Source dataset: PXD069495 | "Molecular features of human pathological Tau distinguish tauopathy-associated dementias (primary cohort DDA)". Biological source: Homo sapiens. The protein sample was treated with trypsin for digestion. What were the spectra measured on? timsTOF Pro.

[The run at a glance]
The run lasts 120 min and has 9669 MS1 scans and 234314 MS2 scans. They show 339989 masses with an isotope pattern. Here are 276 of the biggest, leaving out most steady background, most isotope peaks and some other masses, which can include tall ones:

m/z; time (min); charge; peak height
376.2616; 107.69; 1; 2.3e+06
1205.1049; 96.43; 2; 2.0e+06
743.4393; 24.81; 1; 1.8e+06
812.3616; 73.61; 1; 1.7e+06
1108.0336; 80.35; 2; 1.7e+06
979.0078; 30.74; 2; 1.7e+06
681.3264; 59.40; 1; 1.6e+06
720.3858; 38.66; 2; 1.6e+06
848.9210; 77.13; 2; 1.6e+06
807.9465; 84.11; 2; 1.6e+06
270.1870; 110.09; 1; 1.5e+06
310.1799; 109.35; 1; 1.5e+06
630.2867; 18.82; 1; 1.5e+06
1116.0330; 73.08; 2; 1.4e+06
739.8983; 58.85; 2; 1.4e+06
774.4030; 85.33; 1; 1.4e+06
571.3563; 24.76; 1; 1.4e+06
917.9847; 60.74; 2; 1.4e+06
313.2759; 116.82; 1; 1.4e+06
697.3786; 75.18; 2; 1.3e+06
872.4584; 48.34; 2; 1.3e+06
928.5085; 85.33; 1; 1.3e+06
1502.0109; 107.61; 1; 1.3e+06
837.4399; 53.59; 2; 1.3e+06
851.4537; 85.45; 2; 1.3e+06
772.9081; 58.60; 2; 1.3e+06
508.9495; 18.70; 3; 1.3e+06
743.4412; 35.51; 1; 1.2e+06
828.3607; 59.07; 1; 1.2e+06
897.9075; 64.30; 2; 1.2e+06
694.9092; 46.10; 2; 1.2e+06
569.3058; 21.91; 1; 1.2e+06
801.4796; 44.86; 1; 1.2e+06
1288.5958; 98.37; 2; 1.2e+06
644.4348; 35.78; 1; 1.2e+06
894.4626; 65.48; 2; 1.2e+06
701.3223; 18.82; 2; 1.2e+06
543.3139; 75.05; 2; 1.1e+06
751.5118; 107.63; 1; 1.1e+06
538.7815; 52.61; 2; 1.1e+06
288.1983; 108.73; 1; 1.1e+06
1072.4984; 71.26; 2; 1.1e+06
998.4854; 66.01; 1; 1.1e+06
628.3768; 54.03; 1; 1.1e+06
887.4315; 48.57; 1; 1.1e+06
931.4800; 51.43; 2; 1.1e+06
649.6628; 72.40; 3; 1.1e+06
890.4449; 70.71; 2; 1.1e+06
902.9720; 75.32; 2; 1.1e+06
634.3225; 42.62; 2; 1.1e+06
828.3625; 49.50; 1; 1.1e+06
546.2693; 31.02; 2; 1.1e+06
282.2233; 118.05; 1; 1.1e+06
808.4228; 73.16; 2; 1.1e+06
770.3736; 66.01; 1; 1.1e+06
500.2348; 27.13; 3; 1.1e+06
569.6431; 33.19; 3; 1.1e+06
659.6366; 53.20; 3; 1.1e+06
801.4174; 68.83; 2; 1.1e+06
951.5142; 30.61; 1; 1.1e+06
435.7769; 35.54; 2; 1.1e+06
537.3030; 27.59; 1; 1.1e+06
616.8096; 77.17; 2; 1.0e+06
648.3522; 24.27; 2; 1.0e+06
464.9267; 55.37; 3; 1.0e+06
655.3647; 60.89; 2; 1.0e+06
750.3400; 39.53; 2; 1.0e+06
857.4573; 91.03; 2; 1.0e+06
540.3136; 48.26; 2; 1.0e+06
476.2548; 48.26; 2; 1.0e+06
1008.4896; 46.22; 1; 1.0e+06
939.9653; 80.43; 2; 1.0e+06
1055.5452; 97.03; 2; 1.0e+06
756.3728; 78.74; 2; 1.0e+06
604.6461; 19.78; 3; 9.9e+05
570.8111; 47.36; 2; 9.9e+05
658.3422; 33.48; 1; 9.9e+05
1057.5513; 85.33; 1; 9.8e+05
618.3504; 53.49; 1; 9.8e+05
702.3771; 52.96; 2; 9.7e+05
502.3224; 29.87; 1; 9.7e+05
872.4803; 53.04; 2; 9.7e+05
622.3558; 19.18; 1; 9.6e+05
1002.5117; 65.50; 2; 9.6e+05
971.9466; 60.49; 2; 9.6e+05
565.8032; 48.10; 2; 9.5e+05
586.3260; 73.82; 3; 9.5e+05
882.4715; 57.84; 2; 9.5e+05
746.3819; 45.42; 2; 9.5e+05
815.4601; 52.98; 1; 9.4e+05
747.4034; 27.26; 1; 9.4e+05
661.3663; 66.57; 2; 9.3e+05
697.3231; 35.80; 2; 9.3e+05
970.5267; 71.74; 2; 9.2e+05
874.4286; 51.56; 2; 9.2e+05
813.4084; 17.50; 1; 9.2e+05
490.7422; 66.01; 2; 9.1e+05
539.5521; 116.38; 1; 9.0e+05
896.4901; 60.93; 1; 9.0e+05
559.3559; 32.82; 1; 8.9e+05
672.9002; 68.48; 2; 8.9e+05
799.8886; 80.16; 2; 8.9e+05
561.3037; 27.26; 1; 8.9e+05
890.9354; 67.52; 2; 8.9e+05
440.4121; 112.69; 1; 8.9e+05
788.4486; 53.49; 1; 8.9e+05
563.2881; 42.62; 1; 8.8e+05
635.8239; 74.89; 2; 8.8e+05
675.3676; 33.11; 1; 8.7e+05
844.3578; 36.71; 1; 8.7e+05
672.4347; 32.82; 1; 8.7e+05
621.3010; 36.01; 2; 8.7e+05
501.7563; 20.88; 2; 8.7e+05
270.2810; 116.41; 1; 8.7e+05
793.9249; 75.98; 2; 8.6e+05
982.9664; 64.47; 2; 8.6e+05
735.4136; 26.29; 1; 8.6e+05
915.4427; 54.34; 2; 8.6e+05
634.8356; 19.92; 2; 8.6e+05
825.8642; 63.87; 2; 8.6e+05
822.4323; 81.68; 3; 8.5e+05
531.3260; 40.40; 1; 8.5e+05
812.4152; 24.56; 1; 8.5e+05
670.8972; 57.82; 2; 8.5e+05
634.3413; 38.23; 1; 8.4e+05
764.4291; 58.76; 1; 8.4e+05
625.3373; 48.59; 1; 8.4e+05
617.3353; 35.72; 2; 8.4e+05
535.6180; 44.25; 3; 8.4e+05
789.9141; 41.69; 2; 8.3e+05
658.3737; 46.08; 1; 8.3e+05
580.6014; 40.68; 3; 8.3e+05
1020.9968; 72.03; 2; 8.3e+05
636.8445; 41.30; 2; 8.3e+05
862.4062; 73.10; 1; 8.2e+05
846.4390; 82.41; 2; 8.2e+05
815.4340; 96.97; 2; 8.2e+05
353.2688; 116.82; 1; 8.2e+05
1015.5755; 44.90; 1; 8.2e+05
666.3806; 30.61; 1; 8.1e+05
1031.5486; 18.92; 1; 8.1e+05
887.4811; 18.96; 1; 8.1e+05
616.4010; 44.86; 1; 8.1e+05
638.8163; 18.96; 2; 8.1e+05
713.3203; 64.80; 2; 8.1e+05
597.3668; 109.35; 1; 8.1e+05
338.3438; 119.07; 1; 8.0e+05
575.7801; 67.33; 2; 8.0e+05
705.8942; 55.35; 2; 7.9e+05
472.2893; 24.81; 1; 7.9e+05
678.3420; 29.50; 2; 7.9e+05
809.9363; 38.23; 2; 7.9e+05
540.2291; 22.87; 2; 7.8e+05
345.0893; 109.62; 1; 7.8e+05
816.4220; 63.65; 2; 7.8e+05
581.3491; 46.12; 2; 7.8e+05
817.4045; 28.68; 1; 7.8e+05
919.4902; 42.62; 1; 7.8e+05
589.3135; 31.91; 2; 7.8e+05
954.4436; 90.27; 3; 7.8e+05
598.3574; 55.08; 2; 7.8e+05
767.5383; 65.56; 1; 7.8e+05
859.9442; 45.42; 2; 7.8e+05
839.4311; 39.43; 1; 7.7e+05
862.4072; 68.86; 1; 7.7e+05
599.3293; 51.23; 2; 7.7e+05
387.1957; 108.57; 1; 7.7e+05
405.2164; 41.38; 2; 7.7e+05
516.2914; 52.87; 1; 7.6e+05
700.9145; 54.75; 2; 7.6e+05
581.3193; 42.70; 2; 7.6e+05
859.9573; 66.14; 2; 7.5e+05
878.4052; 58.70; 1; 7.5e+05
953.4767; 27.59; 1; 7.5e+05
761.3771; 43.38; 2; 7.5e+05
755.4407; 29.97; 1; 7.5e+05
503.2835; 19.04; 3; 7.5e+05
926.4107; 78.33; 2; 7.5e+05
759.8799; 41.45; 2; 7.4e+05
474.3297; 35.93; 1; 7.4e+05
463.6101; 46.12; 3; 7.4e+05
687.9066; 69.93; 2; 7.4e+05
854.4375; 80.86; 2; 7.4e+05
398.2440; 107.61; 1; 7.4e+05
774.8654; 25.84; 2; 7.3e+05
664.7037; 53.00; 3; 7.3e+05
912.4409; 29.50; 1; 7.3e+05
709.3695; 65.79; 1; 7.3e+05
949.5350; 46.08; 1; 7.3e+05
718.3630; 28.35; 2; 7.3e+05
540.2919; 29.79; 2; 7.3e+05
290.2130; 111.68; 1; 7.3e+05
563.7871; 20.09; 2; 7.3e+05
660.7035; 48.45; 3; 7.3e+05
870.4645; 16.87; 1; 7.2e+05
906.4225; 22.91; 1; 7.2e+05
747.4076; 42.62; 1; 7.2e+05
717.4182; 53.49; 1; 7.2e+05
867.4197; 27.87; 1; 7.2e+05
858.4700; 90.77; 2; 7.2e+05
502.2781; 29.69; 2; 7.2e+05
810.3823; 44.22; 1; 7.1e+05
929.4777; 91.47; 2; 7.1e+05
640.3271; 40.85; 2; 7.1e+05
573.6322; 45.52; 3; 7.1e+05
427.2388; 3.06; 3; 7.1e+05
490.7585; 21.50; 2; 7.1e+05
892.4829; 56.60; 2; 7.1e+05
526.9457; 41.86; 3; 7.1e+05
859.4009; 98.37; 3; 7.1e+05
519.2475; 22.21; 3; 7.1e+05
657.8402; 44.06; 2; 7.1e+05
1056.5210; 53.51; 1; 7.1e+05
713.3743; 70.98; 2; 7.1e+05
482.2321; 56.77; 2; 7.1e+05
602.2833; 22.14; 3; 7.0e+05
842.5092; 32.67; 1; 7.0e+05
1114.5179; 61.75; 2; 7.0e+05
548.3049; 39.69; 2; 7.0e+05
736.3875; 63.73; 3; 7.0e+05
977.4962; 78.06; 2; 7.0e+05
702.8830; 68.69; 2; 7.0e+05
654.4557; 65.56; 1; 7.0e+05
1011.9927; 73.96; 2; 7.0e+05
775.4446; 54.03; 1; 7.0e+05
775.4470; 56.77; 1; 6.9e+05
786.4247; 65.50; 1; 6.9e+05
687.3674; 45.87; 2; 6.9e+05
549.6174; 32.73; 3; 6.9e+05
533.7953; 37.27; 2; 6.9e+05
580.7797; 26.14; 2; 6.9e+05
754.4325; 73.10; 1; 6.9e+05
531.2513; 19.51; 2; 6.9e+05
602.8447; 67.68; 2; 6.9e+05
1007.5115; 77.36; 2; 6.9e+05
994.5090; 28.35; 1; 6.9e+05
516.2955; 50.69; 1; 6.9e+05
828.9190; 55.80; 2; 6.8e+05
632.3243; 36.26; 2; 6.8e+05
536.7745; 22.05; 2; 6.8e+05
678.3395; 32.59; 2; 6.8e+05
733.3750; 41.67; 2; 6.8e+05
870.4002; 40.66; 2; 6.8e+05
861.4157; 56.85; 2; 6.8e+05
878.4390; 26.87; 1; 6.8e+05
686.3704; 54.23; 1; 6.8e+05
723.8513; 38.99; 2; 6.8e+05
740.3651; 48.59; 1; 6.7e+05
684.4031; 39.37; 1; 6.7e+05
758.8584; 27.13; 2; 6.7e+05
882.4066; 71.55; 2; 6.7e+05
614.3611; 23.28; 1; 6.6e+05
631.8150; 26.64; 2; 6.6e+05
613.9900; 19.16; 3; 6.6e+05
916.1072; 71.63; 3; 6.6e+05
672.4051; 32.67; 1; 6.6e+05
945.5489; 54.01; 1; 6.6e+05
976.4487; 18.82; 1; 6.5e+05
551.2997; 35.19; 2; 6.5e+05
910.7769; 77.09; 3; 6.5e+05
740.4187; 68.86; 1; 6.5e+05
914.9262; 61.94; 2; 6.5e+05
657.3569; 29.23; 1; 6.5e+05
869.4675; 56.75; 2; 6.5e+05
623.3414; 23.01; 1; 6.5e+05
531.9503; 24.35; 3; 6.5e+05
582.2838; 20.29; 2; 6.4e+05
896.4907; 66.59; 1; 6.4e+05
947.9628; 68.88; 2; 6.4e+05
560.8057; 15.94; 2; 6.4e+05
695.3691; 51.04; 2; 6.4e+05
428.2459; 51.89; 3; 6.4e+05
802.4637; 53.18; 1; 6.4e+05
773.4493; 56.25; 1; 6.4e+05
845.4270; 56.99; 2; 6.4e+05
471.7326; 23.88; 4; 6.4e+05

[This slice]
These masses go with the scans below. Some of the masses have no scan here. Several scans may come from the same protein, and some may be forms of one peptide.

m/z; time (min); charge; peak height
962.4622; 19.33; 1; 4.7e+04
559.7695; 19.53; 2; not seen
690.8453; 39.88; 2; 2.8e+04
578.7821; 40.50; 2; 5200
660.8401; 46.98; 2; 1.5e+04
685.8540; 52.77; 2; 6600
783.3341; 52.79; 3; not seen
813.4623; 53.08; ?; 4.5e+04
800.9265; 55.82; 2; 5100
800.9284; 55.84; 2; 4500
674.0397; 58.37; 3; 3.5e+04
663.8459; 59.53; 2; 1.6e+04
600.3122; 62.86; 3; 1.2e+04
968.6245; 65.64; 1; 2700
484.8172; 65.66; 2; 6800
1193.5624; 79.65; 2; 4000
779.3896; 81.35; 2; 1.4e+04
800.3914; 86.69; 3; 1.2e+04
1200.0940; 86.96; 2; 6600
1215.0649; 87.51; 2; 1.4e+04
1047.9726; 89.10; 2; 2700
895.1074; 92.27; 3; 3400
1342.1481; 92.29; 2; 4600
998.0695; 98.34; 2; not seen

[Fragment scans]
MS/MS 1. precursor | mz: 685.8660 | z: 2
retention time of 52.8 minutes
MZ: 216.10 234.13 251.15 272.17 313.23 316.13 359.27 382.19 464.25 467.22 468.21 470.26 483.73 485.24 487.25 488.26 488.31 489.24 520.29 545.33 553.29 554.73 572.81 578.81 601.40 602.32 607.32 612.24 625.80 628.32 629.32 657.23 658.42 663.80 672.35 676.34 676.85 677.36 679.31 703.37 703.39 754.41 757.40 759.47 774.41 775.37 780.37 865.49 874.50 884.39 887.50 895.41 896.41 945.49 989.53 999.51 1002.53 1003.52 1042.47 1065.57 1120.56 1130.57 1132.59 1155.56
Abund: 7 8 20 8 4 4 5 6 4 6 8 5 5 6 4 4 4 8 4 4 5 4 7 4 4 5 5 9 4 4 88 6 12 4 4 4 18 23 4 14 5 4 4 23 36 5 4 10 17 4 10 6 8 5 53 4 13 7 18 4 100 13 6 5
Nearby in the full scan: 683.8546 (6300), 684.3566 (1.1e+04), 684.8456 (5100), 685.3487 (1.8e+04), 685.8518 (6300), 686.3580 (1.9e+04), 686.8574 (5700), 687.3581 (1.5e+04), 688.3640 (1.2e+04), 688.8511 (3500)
Rank 1: IHMDDTGLTVLR
Confidence: secure, 99%
From: Protein unc-13 homolog A (UNC13A, Q9UPW8)
What each peak is: 1120.56 = y10, 629.32 = y11^2, 989.53 = y9, 759.47 = y7, 677.36 = parent-H2O^2+i, 251.15 = b2, 676.85 = parent-H2O^2, 874.50 = y8, 658.42 = y6, 612.24 = b5, 382.19 = b3, 483.73 = b9-H2O^2, 601.40 = y5, 488.31 = y4

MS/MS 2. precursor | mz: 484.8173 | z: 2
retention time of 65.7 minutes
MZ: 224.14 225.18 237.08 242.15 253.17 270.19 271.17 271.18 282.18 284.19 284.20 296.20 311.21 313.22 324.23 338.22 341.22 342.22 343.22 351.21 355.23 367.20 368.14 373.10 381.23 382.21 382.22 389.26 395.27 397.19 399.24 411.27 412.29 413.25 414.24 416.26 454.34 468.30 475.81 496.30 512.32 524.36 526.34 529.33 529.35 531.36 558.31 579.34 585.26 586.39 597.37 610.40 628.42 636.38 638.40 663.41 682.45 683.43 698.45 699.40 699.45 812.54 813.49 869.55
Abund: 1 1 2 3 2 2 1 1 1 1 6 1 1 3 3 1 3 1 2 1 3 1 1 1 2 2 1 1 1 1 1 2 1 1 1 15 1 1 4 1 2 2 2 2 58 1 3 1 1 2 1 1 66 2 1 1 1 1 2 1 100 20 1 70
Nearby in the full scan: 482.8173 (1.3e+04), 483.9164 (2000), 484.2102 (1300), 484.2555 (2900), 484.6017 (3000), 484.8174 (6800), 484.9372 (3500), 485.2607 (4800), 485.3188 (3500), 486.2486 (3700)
Rank 1: VGLAVLQLR
Confidence: secure, 99%
From: Protein unc-13 homolog A (UNC13A, Q9UPW8)
What each peak is: 699.45 = y6, 869.55 = y8, 628.42 = y5, 529.35 = y4, 812.54 = y7, 416.26 = y3, 284.20 = internal LAV, 475.81 = parent-H2O^2, 355.23 = internal LQL, 512.32 = y4-NH3, 663.41 = b7-H2O, 399.24 = y3-NH3

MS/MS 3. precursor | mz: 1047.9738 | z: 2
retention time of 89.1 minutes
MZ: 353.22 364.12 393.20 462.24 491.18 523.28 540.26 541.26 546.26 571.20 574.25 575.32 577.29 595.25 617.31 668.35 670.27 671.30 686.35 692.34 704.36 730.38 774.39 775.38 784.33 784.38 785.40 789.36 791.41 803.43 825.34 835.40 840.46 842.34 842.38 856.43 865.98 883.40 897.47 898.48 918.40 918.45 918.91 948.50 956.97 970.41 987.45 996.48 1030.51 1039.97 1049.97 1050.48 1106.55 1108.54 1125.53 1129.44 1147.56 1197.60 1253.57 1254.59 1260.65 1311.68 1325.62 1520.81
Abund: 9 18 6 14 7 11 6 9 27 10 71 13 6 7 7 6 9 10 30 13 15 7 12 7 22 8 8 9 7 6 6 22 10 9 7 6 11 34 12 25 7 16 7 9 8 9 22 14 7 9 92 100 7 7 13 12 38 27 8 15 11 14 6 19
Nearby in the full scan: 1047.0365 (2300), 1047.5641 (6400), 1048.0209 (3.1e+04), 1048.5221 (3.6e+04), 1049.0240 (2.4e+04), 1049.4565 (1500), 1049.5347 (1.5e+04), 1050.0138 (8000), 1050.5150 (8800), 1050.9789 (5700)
Rank 1: VYYDETAQEIVDEFAM[+15.9949]R
Confidence: probable, 90%
From: Protein unc-13 homolog A (UNC13A, Q9UPW8)
What each peak is: 883.40 = y7, 784.33 = y6, 996.48 = y8, 1125.53 = y9, 670.27 = b5, 970.41 = b8, 842.34 = b7, 1253.57 = y10, 540.26 = y4
Likely also present: M[+15.9949]ESPIPILPLPTPDAETEK/2 at m/z 1047.54, with 364.12 = b3, 574.25 = b5, 671.30 = b6, 784.38 = b7, 789.36 = y7, 897.47 = b8, 987.45 = y9, 1197.60 = y11, 1520.81 = y14

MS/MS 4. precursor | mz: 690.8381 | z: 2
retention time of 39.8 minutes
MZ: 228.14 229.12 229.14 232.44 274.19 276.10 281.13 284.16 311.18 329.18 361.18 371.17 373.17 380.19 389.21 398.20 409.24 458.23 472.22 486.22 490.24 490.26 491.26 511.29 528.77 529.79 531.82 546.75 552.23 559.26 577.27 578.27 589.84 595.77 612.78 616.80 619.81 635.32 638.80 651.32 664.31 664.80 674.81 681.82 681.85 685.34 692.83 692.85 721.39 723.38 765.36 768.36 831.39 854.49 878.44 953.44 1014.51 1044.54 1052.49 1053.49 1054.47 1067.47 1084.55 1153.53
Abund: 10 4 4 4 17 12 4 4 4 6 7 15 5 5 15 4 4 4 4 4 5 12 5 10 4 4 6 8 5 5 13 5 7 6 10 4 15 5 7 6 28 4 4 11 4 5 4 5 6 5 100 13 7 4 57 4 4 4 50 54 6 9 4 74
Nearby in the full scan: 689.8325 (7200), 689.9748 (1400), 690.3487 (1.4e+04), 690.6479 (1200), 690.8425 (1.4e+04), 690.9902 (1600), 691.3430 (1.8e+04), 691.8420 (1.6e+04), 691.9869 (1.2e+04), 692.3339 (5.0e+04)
Rank 1: NITC[+71.0371]ITC[+71.0371]TDVR
Confidence: secure, 99%
From: E3 ubiquitin-protein ligase parkin (PRKN, O60260)
What each peak is: 765.36 = y6, 1153.53 = y9, 878.44 = y7, 1053.49 = y8+i, 1052.49 = y8, 664.31 = y5, 274.19 = y2, 389.21 = y3, 577.27 = y9^2, 276.10 = internal TC[+71.0371], 490.26 = y4, 681.82 = parent-H2O^2, 228.14 = b2, 329.18 = b3, 311.18 = b3-H2O

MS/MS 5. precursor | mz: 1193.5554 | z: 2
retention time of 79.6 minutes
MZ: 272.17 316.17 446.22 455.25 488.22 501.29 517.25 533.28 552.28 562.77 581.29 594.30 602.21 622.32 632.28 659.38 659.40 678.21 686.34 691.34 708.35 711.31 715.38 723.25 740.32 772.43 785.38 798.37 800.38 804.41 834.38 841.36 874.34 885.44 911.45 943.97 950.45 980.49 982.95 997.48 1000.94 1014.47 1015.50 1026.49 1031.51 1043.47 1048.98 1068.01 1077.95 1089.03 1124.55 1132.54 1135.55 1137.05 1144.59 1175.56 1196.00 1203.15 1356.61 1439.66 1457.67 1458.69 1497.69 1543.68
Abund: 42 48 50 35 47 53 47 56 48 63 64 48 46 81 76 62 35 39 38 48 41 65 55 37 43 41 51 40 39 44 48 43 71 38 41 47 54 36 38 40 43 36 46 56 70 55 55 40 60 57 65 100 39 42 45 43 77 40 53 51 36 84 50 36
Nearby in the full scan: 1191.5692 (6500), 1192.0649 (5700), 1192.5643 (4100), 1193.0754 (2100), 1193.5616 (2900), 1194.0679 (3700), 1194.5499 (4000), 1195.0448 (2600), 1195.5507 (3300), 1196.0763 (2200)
Rank 1: YQQYGAEEC[+71.0371]VLQMGGVLC[+71.0371]PR
Confidence: uncertain, 55%
From: E3 ubiquitin-protein ligase parkin (PRKN, O60260), if the peptide is right
What each peak is: 1031.51 = y9, 711.31 = b6, 715.38 = y6, 446.22 = y3, 1144.59 = y10, 272.17 = y2, 772.43 = y7

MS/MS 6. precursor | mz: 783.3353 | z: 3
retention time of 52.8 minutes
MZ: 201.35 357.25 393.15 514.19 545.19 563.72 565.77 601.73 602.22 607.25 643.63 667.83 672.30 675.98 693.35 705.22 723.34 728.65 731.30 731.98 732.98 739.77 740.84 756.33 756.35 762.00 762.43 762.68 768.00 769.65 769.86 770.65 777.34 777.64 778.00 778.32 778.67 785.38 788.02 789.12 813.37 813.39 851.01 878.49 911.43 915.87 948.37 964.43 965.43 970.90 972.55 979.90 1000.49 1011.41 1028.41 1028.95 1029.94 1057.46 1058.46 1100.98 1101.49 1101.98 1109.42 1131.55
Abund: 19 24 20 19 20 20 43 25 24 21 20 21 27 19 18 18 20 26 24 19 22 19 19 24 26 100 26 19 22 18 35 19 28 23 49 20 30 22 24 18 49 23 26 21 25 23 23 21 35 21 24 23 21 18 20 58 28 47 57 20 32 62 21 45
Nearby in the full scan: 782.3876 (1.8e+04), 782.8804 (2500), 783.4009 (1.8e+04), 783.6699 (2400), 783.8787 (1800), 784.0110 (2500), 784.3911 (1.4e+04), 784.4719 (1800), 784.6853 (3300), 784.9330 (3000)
Rank 1: M[+15.9949]SGEC[+71.0371]QSPHC[+71.0371]PGTSAEFFFK
Confidence: probable, 90%
From: E3 ubiquitin-protein ligase parkin (PRKN, O60260)
What each peak is: 762.00 = parent-CH4SO^3, 1028.95 = y17^2, 813.37 = y14^2, 1057.46 = y18^2, 565.77 = y10^2, 769.86 = y13^2, 1101.49 = y19^2+i, 777.34 = parent-H2O^3, 777.64 = parent-NH3^3, 964.43 = y16^2, 1100.98 = y19^2, 514.19 = b9-NH3^2

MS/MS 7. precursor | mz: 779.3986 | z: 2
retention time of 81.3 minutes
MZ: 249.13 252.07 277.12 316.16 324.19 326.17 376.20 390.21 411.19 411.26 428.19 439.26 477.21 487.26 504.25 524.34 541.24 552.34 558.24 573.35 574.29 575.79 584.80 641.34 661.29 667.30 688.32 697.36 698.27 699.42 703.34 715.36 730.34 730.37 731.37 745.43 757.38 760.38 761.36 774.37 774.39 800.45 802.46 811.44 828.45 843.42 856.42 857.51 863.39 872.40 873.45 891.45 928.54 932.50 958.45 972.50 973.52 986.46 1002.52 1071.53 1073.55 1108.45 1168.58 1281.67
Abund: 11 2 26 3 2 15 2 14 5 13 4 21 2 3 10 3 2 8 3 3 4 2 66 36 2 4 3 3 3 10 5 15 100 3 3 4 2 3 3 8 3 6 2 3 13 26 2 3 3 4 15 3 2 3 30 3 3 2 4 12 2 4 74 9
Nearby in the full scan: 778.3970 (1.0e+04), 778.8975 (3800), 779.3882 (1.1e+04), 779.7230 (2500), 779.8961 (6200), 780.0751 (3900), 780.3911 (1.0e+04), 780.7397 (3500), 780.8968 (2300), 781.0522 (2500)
Rank 1: FELPLDIPEEEAR
Confidence: secure, 99%
From: Protein unc-13 homolog A (UNC13A, Q9UPW8)
What each peak is: 730.34 = y6, 1168.58 = y10, 584.80 = y10^2, 641.34 = y11^2, 958.45 = y8, 843.42 = y7, 277.12 = b2, 439.26 = internal LPLD, 326.17 = internal PLD, 715.36 = b6, 390.21 = b3, 828.45 = b7, 1071.53 = y9, 249.13 = a2, 504.25 = y4, 1281.67 = y11, 800.45 = a7, 697.36 = b6-H2O, 487.26 = b4, 575.79 = y10-H2O^2

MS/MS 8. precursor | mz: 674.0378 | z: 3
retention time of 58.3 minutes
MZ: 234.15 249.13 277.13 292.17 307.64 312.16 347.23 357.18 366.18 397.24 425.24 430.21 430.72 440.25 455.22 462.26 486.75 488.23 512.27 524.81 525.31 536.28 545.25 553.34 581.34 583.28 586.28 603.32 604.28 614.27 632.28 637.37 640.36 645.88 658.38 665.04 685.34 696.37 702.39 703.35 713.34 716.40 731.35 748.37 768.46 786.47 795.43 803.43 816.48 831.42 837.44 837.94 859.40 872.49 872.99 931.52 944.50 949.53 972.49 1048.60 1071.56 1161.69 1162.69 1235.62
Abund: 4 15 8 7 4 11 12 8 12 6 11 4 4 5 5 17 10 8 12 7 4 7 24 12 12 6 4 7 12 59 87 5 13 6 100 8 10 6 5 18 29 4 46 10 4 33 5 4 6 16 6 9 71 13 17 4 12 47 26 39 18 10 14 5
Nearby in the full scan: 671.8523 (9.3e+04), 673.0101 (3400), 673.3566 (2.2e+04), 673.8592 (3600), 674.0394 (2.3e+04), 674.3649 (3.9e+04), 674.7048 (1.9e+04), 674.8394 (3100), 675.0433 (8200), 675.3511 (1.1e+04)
Rank 1: no confident match

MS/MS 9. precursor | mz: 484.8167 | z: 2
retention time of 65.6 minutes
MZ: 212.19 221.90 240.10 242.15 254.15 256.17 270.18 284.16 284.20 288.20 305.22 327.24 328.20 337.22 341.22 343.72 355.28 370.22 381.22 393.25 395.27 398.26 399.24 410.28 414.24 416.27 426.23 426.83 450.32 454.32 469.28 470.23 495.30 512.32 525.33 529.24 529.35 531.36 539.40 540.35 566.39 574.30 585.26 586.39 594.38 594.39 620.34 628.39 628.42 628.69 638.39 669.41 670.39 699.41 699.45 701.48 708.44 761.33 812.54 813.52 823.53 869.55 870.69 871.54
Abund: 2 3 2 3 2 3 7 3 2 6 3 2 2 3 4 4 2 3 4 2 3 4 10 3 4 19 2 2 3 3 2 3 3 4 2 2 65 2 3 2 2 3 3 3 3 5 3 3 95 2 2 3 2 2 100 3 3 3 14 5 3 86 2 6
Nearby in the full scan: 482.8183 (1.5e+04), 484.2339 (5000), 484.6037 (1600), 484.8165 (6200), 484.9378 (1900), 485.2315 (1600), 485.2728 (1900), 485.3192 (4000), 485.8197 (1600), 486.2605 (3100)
The same precursor as scan 2 and at about the same time. Shared peaks include scan 2's y3, y4, y5, y6, y7 and y8.
Rank 1: VGLAVLQLR
Confidence: secure, 99%
From: Protein unc-13 homolog A (UNC13A, Q9UPW8)
What each peak is: 699.45 = y6, 628.42 = y5, 869.55 = y8, 529.35 = y4, 416.27 = y3, 812.54 = y7, 399.24 = y3-NH3, 270.18 = b3, 288.20 = y2, 512.32 = y4-NH3, 398.26 = y7-NH3^2, 341.22 = b4, 284.20 = internal LAV

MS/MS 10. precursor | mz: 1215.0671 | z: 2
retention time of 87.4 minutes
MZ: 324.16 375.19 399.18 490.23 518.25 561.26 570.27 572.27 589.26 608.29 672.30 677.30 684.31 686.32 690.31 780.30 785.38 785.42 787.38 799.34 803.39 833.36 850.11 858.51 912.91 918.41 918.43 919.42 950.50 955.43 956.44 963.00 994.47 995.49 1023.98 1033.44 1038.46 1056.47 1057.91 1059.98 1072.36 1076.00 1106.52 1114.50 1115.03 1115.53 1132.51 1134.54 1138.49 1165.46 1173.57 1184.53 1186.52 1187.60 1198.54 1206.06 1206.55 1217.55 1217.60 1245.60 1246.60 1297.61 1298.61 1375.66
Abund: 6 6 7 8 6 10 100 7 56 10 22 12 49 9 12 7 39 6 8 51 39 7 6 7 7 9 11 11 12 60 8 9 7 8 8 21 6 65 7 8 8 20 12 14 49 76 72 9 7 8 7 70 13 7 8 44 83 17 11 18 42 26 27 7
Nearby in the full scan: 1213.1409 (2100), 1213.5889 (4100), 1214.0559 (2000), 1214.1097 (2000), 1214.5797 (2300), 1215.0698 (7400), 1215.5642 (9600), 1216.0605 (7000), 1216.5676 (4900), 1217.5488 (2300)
Rank 1: no reliable match

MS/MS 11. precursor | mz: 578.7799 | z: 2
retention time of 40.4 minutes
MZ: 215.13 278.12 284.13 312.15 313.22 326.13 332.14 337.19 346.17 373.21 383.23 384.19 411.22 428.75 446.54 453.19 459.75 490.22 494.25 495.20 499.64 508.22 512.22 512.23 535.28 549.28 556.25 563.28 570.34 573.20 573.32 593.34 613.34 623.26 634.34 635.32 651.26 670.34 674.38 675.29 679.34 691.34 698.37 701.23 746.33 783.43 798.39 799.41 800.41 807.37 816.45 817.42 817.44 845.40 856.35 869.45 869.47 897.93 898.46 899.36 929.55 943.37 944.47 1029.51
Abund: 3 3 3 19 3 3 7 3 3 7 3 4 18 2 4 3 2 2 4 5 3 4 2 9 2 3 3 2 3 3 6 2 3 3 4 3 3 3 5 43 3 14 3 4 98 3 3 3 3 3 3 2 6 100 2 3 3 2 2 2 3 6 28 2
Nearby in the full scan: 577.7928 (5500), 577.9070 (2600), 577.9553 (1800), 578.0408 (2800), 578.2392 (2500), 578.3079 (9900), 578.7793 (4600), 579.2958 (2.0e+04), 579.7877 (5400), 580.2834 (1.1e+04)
Rank 1: DPVVAYYC[+71.0371]R
Confidence: secure, 99%
From: Vacuolar protein sorting-associated protein VTA1 homolog (VTA1, Q9NP79)
What each peak is: 845.40 = y6, 746.33 = y5, 675.29 = y4, 944.47 = y7, 312.15 = b3, 411.22 = b4, 512.23 = y3, 332.14 = y2-NH3, 495.20 = y3-NH3, 383.23 = a4

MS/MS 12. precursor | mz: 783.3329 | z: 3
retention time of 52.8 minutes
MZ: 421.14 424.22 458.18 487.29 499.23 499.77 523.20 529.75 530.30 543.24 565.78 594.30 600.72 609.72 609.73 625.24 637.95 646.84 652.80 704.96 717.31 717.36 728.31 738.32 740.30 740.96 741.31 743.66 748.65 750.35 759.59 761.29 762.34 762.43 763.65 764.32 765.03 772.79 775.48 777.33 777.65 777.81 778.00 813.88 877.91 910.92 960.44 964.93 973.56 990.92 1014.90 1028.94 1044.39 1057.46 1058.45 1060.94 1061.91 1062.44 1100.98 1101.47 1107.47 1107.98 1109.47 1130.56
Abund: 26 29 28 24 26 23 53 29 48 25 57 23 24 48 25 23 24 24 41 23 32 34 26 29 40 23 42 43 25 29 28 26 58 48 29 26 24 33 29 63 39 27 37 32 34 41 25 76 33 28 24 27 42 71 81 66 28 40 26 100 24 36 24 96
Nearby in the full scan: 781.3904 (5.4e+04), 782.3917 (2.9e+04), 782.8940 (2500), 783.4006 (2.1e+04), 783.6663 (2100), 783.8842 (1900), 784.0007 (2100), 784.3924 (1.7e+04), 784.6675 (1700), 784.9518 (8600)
The same precursor as scan 6 and at about the same time. The peaks in common include scan 6's y10^2, y17^2, y18^2 and y19^2.
Rank 1: M[+15.9949]SGEC[+71.0371]QSPHC[+71.0371]PGTSAEFFFK
Confidence: probable, 90%
From: E3 ubiquitin-protein ligase parkin (PRKN, O60260)
What each peak is: 1130.56 = y10, 1057.46 = y18^2, 777.33 = parent-H2O^3, 565.78 = y10^2, 609.72 = b10^2, 1044.39 = b9, 652.80 = y11^2, 777.65 = parent-NH3^3, 717.36 = y5, 424.22 = y3-NH3, 1028.94 = y17^2, 421.14 = b4, 1100.98 = y19^2, 543.24 = internal PGTSAE, 600.72 = b10-H2O^2

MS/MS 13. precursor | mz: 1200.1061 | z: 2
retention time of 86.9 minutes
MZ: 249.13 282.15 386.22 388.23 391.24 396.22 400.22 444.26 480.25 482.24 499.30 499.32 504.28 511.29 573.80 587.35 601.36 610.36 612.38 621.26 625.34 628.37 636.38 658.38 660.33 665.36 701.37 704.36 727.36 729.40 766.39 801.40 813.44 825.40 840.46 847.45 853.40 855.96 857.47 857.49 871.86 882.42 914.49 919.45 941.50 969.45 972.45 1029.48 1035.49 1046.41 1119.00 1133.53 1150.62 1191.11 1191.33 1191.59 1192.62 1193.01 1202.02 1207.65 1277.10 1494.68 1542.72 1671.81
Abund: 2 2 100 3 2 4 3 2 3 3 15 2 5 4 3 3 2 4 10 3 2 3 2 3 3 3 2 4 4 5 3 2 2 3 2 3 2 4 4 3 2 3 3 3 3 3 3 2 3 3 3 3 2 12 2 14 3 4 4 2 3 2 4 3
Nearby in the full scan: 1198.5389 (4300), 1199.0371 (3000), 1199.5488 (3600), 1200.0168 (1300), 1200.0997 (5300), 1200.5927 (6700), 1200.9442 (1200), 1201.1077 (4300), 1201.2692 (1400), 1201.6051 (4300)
Rank 1: QATLTLTQGPSC[+71.0371]WDDVLIPNR
Confidence: probable, 90%
From: E3 ubiquitin-protein ligase parkin (PRKN, O60260)
What each peak is: 386.22 = y3, 499.30 = y4, 1191.59 = parent-NH3^2, 1191.11 = parent-H2O^2, 612.38 = y5, 729.40 = b7, 396.22 = b4-H2O, 1542.72 = y13, 857.47 = b8, 610.36 = b6-H2O, 941.50 = y8, 914.49 = b9, 628.37 = b6, 400.22 = internal LTQG, 840.46 = b8-NH3

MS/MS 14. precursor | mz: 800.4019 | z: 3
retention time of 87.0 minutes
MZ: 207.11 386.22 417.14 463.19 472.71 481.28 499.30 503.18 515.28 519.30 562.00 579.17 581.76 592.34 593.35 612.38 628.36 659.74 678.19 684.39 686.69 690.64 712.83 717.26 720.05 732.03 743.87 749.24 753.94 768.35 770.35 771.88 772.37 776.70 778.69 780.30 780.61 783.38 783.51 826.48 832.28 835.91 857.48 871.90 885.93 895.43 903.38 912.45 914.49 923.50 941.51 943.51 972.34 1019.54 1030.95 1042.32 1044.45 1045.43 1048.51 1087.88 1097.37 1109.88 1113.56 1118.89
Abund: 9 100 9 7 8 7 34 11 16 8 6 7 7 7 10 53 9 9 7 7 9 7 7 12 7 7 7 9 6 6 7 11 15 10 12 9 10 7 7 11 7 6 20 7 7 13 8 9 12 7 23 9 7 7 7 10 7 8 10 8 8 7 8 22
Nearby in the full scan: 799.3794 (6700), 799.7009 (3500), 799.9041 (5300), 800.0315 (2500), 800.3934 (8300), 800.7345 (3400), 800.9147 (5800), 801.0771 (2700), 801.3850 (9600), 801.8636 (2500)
The same neutral mass as scan 13, at another charge and at about the same time. Recurring here: that scan's b6, b8, b9, y3, y4, y5 and y8.
Rank 1: QATLTLTQGPSC[+71.0371]WDDVLIPNR
Confidence: secure, 99%
From: E3 ubiquitin-protein ligase parkin (PRKN, O60260)
What each peak is: 386.22 = y3, 612.38 = y5, 499.30 = y4, 941.51 = y8, 857.48 = b8, 515.28 = b5, 772.37 = y13^2+i, 914.49 = b9, 771.88 = y13^2, 826.48 = y7, 628.36 = b6, 417.14 = internal WDD, 923.50 = y8-H2O, 835.91 = y14^2

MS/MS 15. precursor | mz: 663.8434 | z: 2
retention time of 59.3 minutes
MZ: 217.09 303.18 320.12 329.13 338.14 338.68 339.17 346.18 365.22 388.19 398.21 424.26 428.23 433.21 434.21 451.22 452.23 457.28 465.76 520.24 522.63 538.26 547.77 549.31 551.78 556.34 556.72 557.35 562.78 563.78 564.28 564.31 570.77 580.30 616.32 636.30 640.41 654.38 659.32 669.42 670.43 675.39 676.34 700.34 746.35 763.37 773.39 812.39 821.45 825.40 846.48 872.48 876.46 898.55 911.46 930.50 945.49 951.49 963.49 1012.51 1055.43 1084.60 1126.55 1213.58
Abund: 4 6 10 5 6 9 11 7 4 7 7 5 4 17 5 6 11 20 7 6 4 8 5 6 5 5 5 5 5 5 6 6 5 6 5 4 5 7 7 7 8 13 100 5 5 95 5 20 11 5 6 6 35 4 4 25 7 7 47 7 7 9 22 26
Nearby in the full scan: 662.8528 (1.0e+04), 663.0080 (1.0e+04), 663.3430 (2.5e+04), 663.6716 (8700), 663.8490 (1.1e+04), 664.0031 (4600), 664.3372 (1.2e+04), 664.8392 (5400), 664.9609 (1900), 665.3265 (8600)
Rank 1: ISYSLSPFEQR
Confidence: secure, 99%
From: Cytochrome b-c1 complex subunit 8 (UQCRQ, O14949)
What each peak is: 676.34 = y5, 763.37 = y6, 963.49 = y8, 876.46 = y7, 1213.58 = y10, 1126.55 = y9, 433.21 = b4-H2O, 320.12 = internal SYS-H2O, 338.68 = y5^2, 945.49 = y8-H2O, 659.32 = y5-NH3, 346.18 = b3-H2O, 564.28 = y9^2+i, 303.18 = y2, 451.22 = b4, 338.14 = internal SYS, 564.31 = b5, 563.78 = y9^2, 746.35 = y6-NH3

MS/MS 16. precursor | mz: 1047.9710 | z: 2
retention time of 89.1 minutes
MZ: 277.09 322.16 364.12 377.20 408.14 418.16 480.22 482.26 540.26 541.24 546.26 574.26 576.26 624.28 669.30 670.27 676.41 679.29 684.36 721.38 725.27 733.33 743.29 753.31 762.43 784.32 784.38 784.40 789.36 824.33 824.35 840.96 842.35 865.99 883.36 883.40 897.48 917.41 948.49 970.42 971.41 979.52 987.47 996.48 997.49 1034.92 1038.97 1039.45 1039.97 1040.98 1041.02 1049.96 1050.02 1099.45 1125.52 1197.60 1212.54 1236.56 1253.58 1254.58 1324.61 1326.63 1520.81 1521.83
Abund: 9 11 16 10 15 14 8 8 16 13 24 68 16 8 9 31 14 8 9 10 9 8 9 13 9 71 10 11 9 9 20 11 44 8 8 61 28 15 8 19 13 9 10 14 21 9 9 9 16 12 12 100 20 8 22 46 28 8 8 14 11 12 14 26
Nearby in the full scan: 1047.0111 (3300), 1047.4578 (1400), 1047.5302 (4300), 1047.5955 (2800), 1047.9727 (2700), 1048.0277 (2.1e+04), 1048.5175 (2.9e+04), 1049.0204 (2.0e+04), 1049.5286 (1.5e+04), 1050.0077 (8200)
The same precursor as scan 3 and at about the same time. The peaks in common include that scan's b7, b8, y4, y6, y7, y8, y9 and y10.
Rank 1: VYYDETAQEIVDEFAM[+15.9949]R
Confidence: secure, 99%
From: Protein unc-13 homolog A (UNC13A, Q9UPW8)
What each peak is: 784.32 = y6, 883.40 = y7, 842.35 = b7, 670.27 = b5, 1212.54 = b10, 1125.52 = y9, 824.35 = b7-H2O, 970.42 = b8, 540.26 = y4, 408.14 = internal YDE, 996.48 = y8, 541.24 = b4, 753.31 = b6-H2O, 322.16 = y2, 1324.61 = y11, 669.30 = y5, 1038.97 = parent-H2O^2, 1039.45 = parent-NH3^2, 1236.56 = y10-NH3, 1099.45 = b9, 1253.58 = y10
Likely also present: M[+15.9949]ESPIPILPLPTPDAETEK/2 at m/z 1047.54, with 377.20 = y3, 574.26 = b5, 789.36 = y7, 897.48 = b8, 1197.60 = y11, 1520.81 = y14

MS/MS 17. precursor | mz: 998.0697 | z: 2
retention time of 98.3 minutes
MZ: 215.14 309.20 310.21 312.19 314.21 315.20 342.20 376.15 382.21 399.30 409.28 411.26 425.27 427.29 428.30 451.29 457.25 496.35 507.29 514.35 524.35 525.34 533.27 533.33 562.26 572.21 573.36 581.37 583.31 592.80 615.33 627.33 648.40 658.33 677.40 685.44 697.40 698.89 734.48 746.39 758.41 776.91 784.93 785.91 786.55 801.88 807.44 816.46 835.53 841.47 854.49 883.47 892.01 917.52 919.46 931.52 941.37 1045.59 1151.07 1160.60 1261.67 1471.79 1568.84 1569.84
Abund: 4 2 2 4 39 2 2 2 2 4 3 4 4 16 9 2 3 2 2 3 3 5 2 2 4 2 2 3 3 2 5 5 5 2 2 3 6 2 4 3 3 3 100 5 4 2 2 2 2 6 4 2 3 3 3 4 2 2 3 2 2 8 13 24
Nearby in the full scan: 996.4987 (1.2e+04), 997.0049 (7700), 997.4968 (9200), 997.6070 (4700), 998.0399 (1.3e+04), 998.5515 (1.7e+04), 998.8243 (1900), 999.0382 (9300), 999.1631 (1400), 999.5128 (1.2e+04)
Rank 1: TIVLPPLTDQTMIGNLLR
Confidence: secure, 99%
From: Protein unc-13 homolog A (UNC13A, Q9UPW8)
What each peak is: 784.93 = y14^2, 314.21 = b3, 1569.84 = y14+i, 427.29 = b4, 1568.84 = y14, 1471.79 = y13, 841.47 = y15^2, 734.48 = b7, 215.14 = b2, 399.30 = a4, 312.19 = internal PLT, 685.44 = y6, 524.35 = b5, 409.28 = b4-H2O, 917.52 = y8, 835.53 = b8, 310.21 = internal VLP, 1160.60 = y10, 496.35 = a5, 816.46 = y7, 1045.59 = y9, 1261.67 = y11

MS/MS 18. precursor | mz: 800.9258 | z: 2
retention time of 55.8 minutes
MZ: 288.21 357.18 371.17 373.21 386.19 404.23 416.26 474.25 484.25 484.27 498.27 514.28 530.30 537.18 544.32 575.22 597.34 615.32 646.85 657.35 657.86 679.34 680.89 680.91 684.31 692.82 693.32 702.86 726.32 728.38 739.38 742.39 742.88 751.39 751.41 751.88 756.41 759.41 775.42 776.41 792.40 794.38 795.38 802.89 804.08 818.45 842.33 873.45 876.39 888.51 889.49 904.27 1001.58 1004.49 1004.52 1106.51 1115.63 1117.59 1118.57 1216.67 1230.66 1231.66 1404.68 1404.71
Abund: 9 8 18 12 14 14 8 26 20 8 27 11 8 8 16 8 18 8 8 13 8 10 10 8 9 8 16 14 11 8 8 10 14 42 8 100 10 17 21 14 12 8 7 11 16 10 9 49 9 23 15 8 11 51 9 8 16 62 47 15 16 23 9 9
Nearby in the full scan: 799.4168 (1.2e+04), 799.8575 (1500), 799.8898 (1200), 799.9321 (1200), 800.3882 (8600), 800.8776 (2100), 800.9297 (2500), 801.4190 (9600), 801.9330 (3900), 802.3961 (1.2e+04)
Rank 1: VPC[+71.0371]ILMNNTQQLR
Confidence: secure, 99%
From: Protein unc-13 homolog A (UNC13A, Q9UPW8)
What each peak is: 1117.59 = y9, 1004.49 = y8, 873.45 = y7, 751.39 = y12^2, 498.27 = internal PC[+71.0371]IL, 1231.66 = y10+i, 484.25 = b4, 597.34 = b5, 371.17 = b3, 759.41 = y6, 544.32 = y4, 1230.66 = y10, 702.86 = y11^2, 742.88 = y12-NH3^2, 792.40 = parent-NH3^2, 742.39 = y6-NH3, 1404.71 = y11, 288.21 = y2, 416.26 = y3, 728.38 = b6
Likely also present: GISQTNLITTVTPEK/2 at m/z 801.45, with 373.21 = y3, 474.25 = y4, 775.42 = y7, 888.51 = y8, 1001.58 = y9, 1115.63 = y10

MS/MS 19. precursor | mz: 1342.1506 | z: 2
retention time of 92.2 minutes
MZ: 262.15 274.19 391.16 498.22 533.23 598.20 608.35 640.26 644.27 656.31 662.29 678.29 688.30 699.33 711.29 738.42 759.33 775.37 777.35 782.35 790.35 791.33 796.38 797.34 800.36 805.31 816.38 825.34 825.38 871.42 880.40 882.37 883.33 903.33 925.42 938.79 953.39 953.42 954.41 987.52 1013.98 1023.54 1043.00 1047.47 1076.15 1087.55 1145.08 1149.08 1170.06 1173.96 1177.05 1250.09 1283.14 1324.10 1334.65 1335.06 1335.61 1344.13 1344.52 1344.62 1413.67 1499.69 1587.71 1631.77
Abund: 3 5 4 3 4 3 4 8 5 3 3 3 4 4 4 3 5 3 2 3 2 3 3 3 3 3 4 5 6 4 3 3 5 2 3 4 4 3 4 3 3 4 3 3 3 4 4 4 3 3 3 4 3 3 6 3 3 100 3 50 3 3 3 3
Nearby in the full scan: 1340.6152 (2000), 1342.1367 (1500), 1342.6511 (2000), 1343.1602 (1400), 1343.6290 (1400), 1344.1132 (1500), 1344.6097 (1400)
Rank 1: [-17.0265]-QLGDNEAITQEIVGC[+71.0371]AHLENYALK
Confidence: probable, 90%
From: Vacuolar protein sorting-associated protein VTA1 homolog (VTA1, Q9NP79)
What each peak is: 640.26 = b6, 871.42 = y15-NH3^2, 711.29 = b7, 608.35 = y5, 987.52 = y8, 1177.05 = b21^2, 925.42 = b9

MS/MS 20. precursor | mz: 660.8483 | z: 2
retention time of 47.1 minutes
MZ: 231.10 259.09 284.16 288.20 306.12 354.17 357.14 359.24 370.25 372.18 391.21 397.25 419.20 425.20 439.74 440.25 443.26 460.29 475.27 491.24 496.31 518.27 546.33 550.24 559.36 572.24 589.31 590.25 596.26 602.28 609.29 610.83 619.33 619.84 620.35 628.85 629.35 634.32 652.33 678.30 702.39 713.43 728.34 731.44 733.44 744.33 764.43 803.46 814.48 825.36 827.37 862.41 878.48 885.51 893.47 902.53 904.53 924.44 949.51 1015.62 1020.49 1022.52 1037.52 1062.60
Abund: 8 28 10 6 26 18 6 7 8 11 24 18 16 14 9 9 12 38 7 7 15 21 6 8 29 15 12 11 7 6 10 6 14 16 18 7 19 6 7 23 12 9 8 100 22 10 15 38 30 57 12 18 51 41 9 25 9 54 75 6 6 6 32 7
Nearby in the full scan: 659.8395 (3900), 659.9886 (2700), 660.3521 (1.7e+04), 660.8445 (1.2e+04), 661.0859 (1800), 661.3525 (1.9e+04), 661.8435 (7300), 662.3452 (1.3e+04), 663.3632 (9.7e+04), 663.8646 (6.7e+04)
Rank 1: SPVLVFQC[+71.0371]NSR
Confidence: secure, 99%
From: E3 ubiquitin-protein ligase parkin (PRKN, O60260)
What each peak is: 825.36 = y6, 924.44 = y7, 1037.52 = y8, 678.30 = y5, 397.25 = b4, 496.31 = b5, 284.16 = b3, 550.24 = y4, 652.33 = parent-NH3^2, 1020.49 = y8-NH3

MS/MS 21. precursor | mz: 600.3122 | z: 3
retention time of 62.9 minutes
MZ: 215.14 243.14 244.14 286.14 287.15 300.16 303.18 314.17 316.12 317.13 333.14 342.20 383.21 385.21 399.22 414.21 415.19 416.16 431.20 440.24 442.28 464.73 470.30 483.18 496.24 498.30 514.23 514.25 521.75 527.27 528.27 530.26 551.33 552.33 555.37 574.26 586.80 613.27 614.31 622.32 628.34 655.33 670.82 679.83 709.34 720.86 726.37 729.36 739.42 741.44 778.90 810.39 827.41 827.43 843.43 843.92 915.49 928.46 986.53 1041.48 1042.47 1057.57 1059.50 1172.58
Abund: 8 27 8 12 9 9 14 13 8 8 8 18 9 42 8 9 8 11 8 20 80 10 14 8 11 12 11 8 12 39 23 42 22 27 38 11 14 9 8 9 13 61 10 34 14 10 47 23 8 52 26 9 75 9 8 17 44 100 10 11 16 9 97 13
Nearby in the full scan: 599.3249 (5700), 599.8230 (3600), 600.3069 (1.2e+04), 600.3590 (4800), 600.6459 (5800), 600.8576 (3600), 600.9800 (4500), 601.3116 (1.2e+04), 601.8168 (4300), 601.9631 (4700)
Rank 1: ELAQRGSAAC[+71.0371]WLPLGR
Confidence: probable, 90%
From: Protein unc-13 homolog A (UNC13A, Q9UPW8)
What each peak is: 442.28 = y4, 741.44 = y6, 915.49 = y7, 555.37 = y5, 243.14 = b2, 778.90 = y14^2, 314.17 = b3, 1041.48 = b10-NH3, 670.82 = b12-NH3^2, 986.53 = y8, 1057.57 = y9, 317.13 = internal AAC[+71.0371], 215.14 = a2

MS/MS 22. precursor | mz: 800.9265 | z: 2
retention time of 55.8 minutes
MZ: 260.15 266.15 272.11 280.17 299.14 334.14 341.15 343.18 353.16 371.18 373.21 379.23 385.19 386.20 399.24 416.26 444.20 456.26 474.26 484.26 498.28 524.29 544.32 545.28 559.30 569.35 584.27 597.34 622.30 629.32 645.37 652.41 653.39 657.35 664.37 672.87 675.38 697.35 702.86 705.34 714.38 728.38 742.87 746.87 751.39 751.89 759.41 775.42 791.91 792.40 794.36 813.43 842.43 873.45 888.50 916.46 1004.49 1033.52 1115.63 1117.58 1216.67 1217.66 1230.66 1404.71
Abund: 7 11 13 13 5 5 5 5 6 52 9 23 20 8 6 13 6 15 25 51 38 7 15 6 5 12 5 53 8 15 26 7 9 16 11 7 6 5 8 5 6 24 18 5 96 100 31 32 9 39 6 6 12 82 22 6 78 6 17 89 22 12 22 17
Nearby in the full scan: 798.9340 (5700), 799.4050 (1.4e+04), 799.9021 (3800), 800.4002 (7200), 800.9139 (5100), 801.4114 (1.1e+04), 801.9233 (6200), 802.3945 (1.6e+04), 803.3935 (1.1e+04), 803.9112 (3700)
Same precursor as scan 18 and at about the same time. The peaks in common include that scan's y6, y7, y8, y9, y10, y11, y11^2 and y12^2.
Rank 1: VPC[+71.0371]ILMNNTQQLR
Confidence: secure, 99%
From: Protein unc-13 homolog A (UNC13A, Q9UPW8)
What each peak is: 751.89 = y12^2+i, 751.39 = y12^2, 1117.58 = y9, 873.45 = y7, 1004.49 = y8, 597.34 = b5, 371.18 = b3, 484.26 = b4, 792.40 = parent-NH3^2, 498.28 = internal PC[+71.0371]IL, 759.41 = y6, 645.37 = y5, 728.38 = b6, 1230.66 = y10, 385.19 = internal PC[+71.0371]I, 742.87 = y12-NH3^2, 1404.71 = y11, 544.32 = y4, 629.32 = internal PC[+71.0371]ILM, 456.26 = a4, 416.26 = y3, 842.43 = b7, 569.35 = a5, 791.91 = parent-H2O^2, 702.86 = y11^2, 399.24 = y3-NH3, 353.16 = b3-H2O, 559.30 = y9^2, 343.18 = a3
Likely also present: GISQTNLITTVTPEK/2 at m/z 801.45, with 373.21 = y3, 474.26 = y4, 714.38 = b7, 775.42 = y7, 888.50 = y8, 1115.63 = y10

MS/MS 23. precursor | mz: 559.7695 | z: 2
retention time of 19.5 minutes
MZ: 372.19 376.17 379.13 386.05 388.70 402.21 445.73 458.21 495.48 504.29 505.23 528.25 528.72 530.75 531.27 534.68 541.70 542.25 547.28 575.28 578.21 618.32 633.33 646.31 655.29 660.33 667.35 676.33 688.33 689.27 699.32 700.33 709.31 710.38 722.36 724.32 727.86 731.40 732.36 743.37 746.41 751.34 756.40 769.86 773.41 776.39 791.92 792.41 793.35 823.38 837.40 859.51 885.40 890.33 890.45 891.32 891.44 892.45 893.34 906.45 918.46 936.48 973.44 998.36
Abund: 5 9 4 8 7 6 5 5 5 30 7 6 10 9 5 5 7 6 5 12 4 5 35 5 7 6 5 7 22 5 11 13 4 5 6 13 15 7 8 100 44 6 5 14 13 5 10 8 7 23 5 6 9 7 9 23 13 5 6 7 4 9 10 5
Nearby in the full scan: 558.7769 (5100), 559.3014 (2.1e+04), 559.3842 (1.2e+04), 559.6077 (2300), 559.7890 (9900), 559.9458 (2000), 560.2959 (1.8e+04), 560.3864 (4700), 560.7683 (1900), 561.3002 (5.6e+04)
Rank 1: NNFPASSPER
Confidence: probable, 90%
From: Protein unc-13 homolog A (UNC13A, Q9UPW8)
What each peak is: 743.37 = y7, 575.28 = y5, 376.17 = b3, 890.45 = y8, 646.31 = y6, 372.19 = y7^2, 445.73 = y8^2

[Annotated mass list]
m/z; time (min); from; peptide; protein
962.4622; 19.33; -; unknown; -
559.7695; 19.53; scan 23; NNFPASSPER; UNC13A
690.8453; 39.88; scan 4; NITC[+71.0371]ITC[+71.0371]TDVR; PRKN
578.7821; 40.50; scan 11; DPVVAYYC[+71.0371]R; VTA1
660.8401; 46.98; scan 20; SPVLVFQC[+71.0371]NSR; PRKN
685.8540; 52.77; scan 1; IHMDDTGLTVLR; UNC13A
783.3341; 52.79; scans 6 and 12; M[+15.9949]SGEC[+71.0371]QSPHC[+71.0371]PGTSAEFFFK; PRKN
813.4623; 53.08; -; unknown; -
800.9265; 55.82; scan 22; VPC[+71.0371]ILMNNTQQLR; UNC13A
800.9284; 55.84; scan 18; VPC[+71.0371]ILMNNTQQLR; UNC13A
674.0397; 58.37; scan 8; unknown; -
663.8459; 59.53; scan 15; ISYSLSPFEQR; UQCRQ
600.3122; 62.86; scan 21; ELAQRGSAAC[+71.0371]WLPLGR; UNC13A
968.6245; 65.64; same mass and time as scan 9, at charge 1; VGLAVLQLR; UNC13A
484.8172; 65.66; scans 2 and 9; VGLAVLQLR; UNC13A
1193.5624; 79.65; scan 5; YQQYGAEEC[+71.0371]VLQMGGVLC[+71.0371]PR (uncertain); PRKN, if the peptide is right
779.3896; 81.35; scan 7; FELPLDIPEEEAR; UNC13A
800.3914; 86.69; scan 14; QATLTLTQGPSC[+71.0371]WDDVLIPNR; PRKN
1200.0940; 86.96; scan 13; QATLTLTQGPSC[+71.0371]WDDVLIPNR; PRKN
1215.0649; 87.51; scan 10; unknown; -
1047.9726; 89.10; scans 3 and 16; VYYDETAQEIVDEFAM[+15.9949]R; UNC13A
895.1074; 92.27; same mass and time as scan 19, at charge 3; [-17.0265]-QLGDNEAITQEIVGC[+71.0371]AHLENYALK; VTA1
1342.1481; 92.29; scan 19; [-17.0265]-QLGDNEAITQEIVGC[+71.0371]AHLENYALK; VTA1
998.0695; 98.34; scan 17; TIVLPPLTDQTMIGNLLR; UNC13A

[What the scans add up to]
- Scans 1, 2, 3, 7, 9, 16, 17, 18, 21, 22 and 23: 8 peptides of Protein unc-13 homolog A (UNC13A, Q9UPW8). These scans cover residues 127-139, 852-868, 953-962, 1251-1263, 1389-1406, 1633-1657 and 1659-1670 of its 1703 residues.
- Scans 4, 6, 12, 13, 14 and 20: 4 peptides of E3 ubiquitin-protein ligase parkin (PRKN, O60260). These scans cover residues 171-211 and 235-256 of its 465 residues. Scan 5 may belong here too.
- Scans 11 and 19: 2 peptides of Vacuolar protein sorting-associated protein VTA1 homolog (VTA1, Q9NP79). These scans cover residues 31-39 and 73-96 of its 307 residues.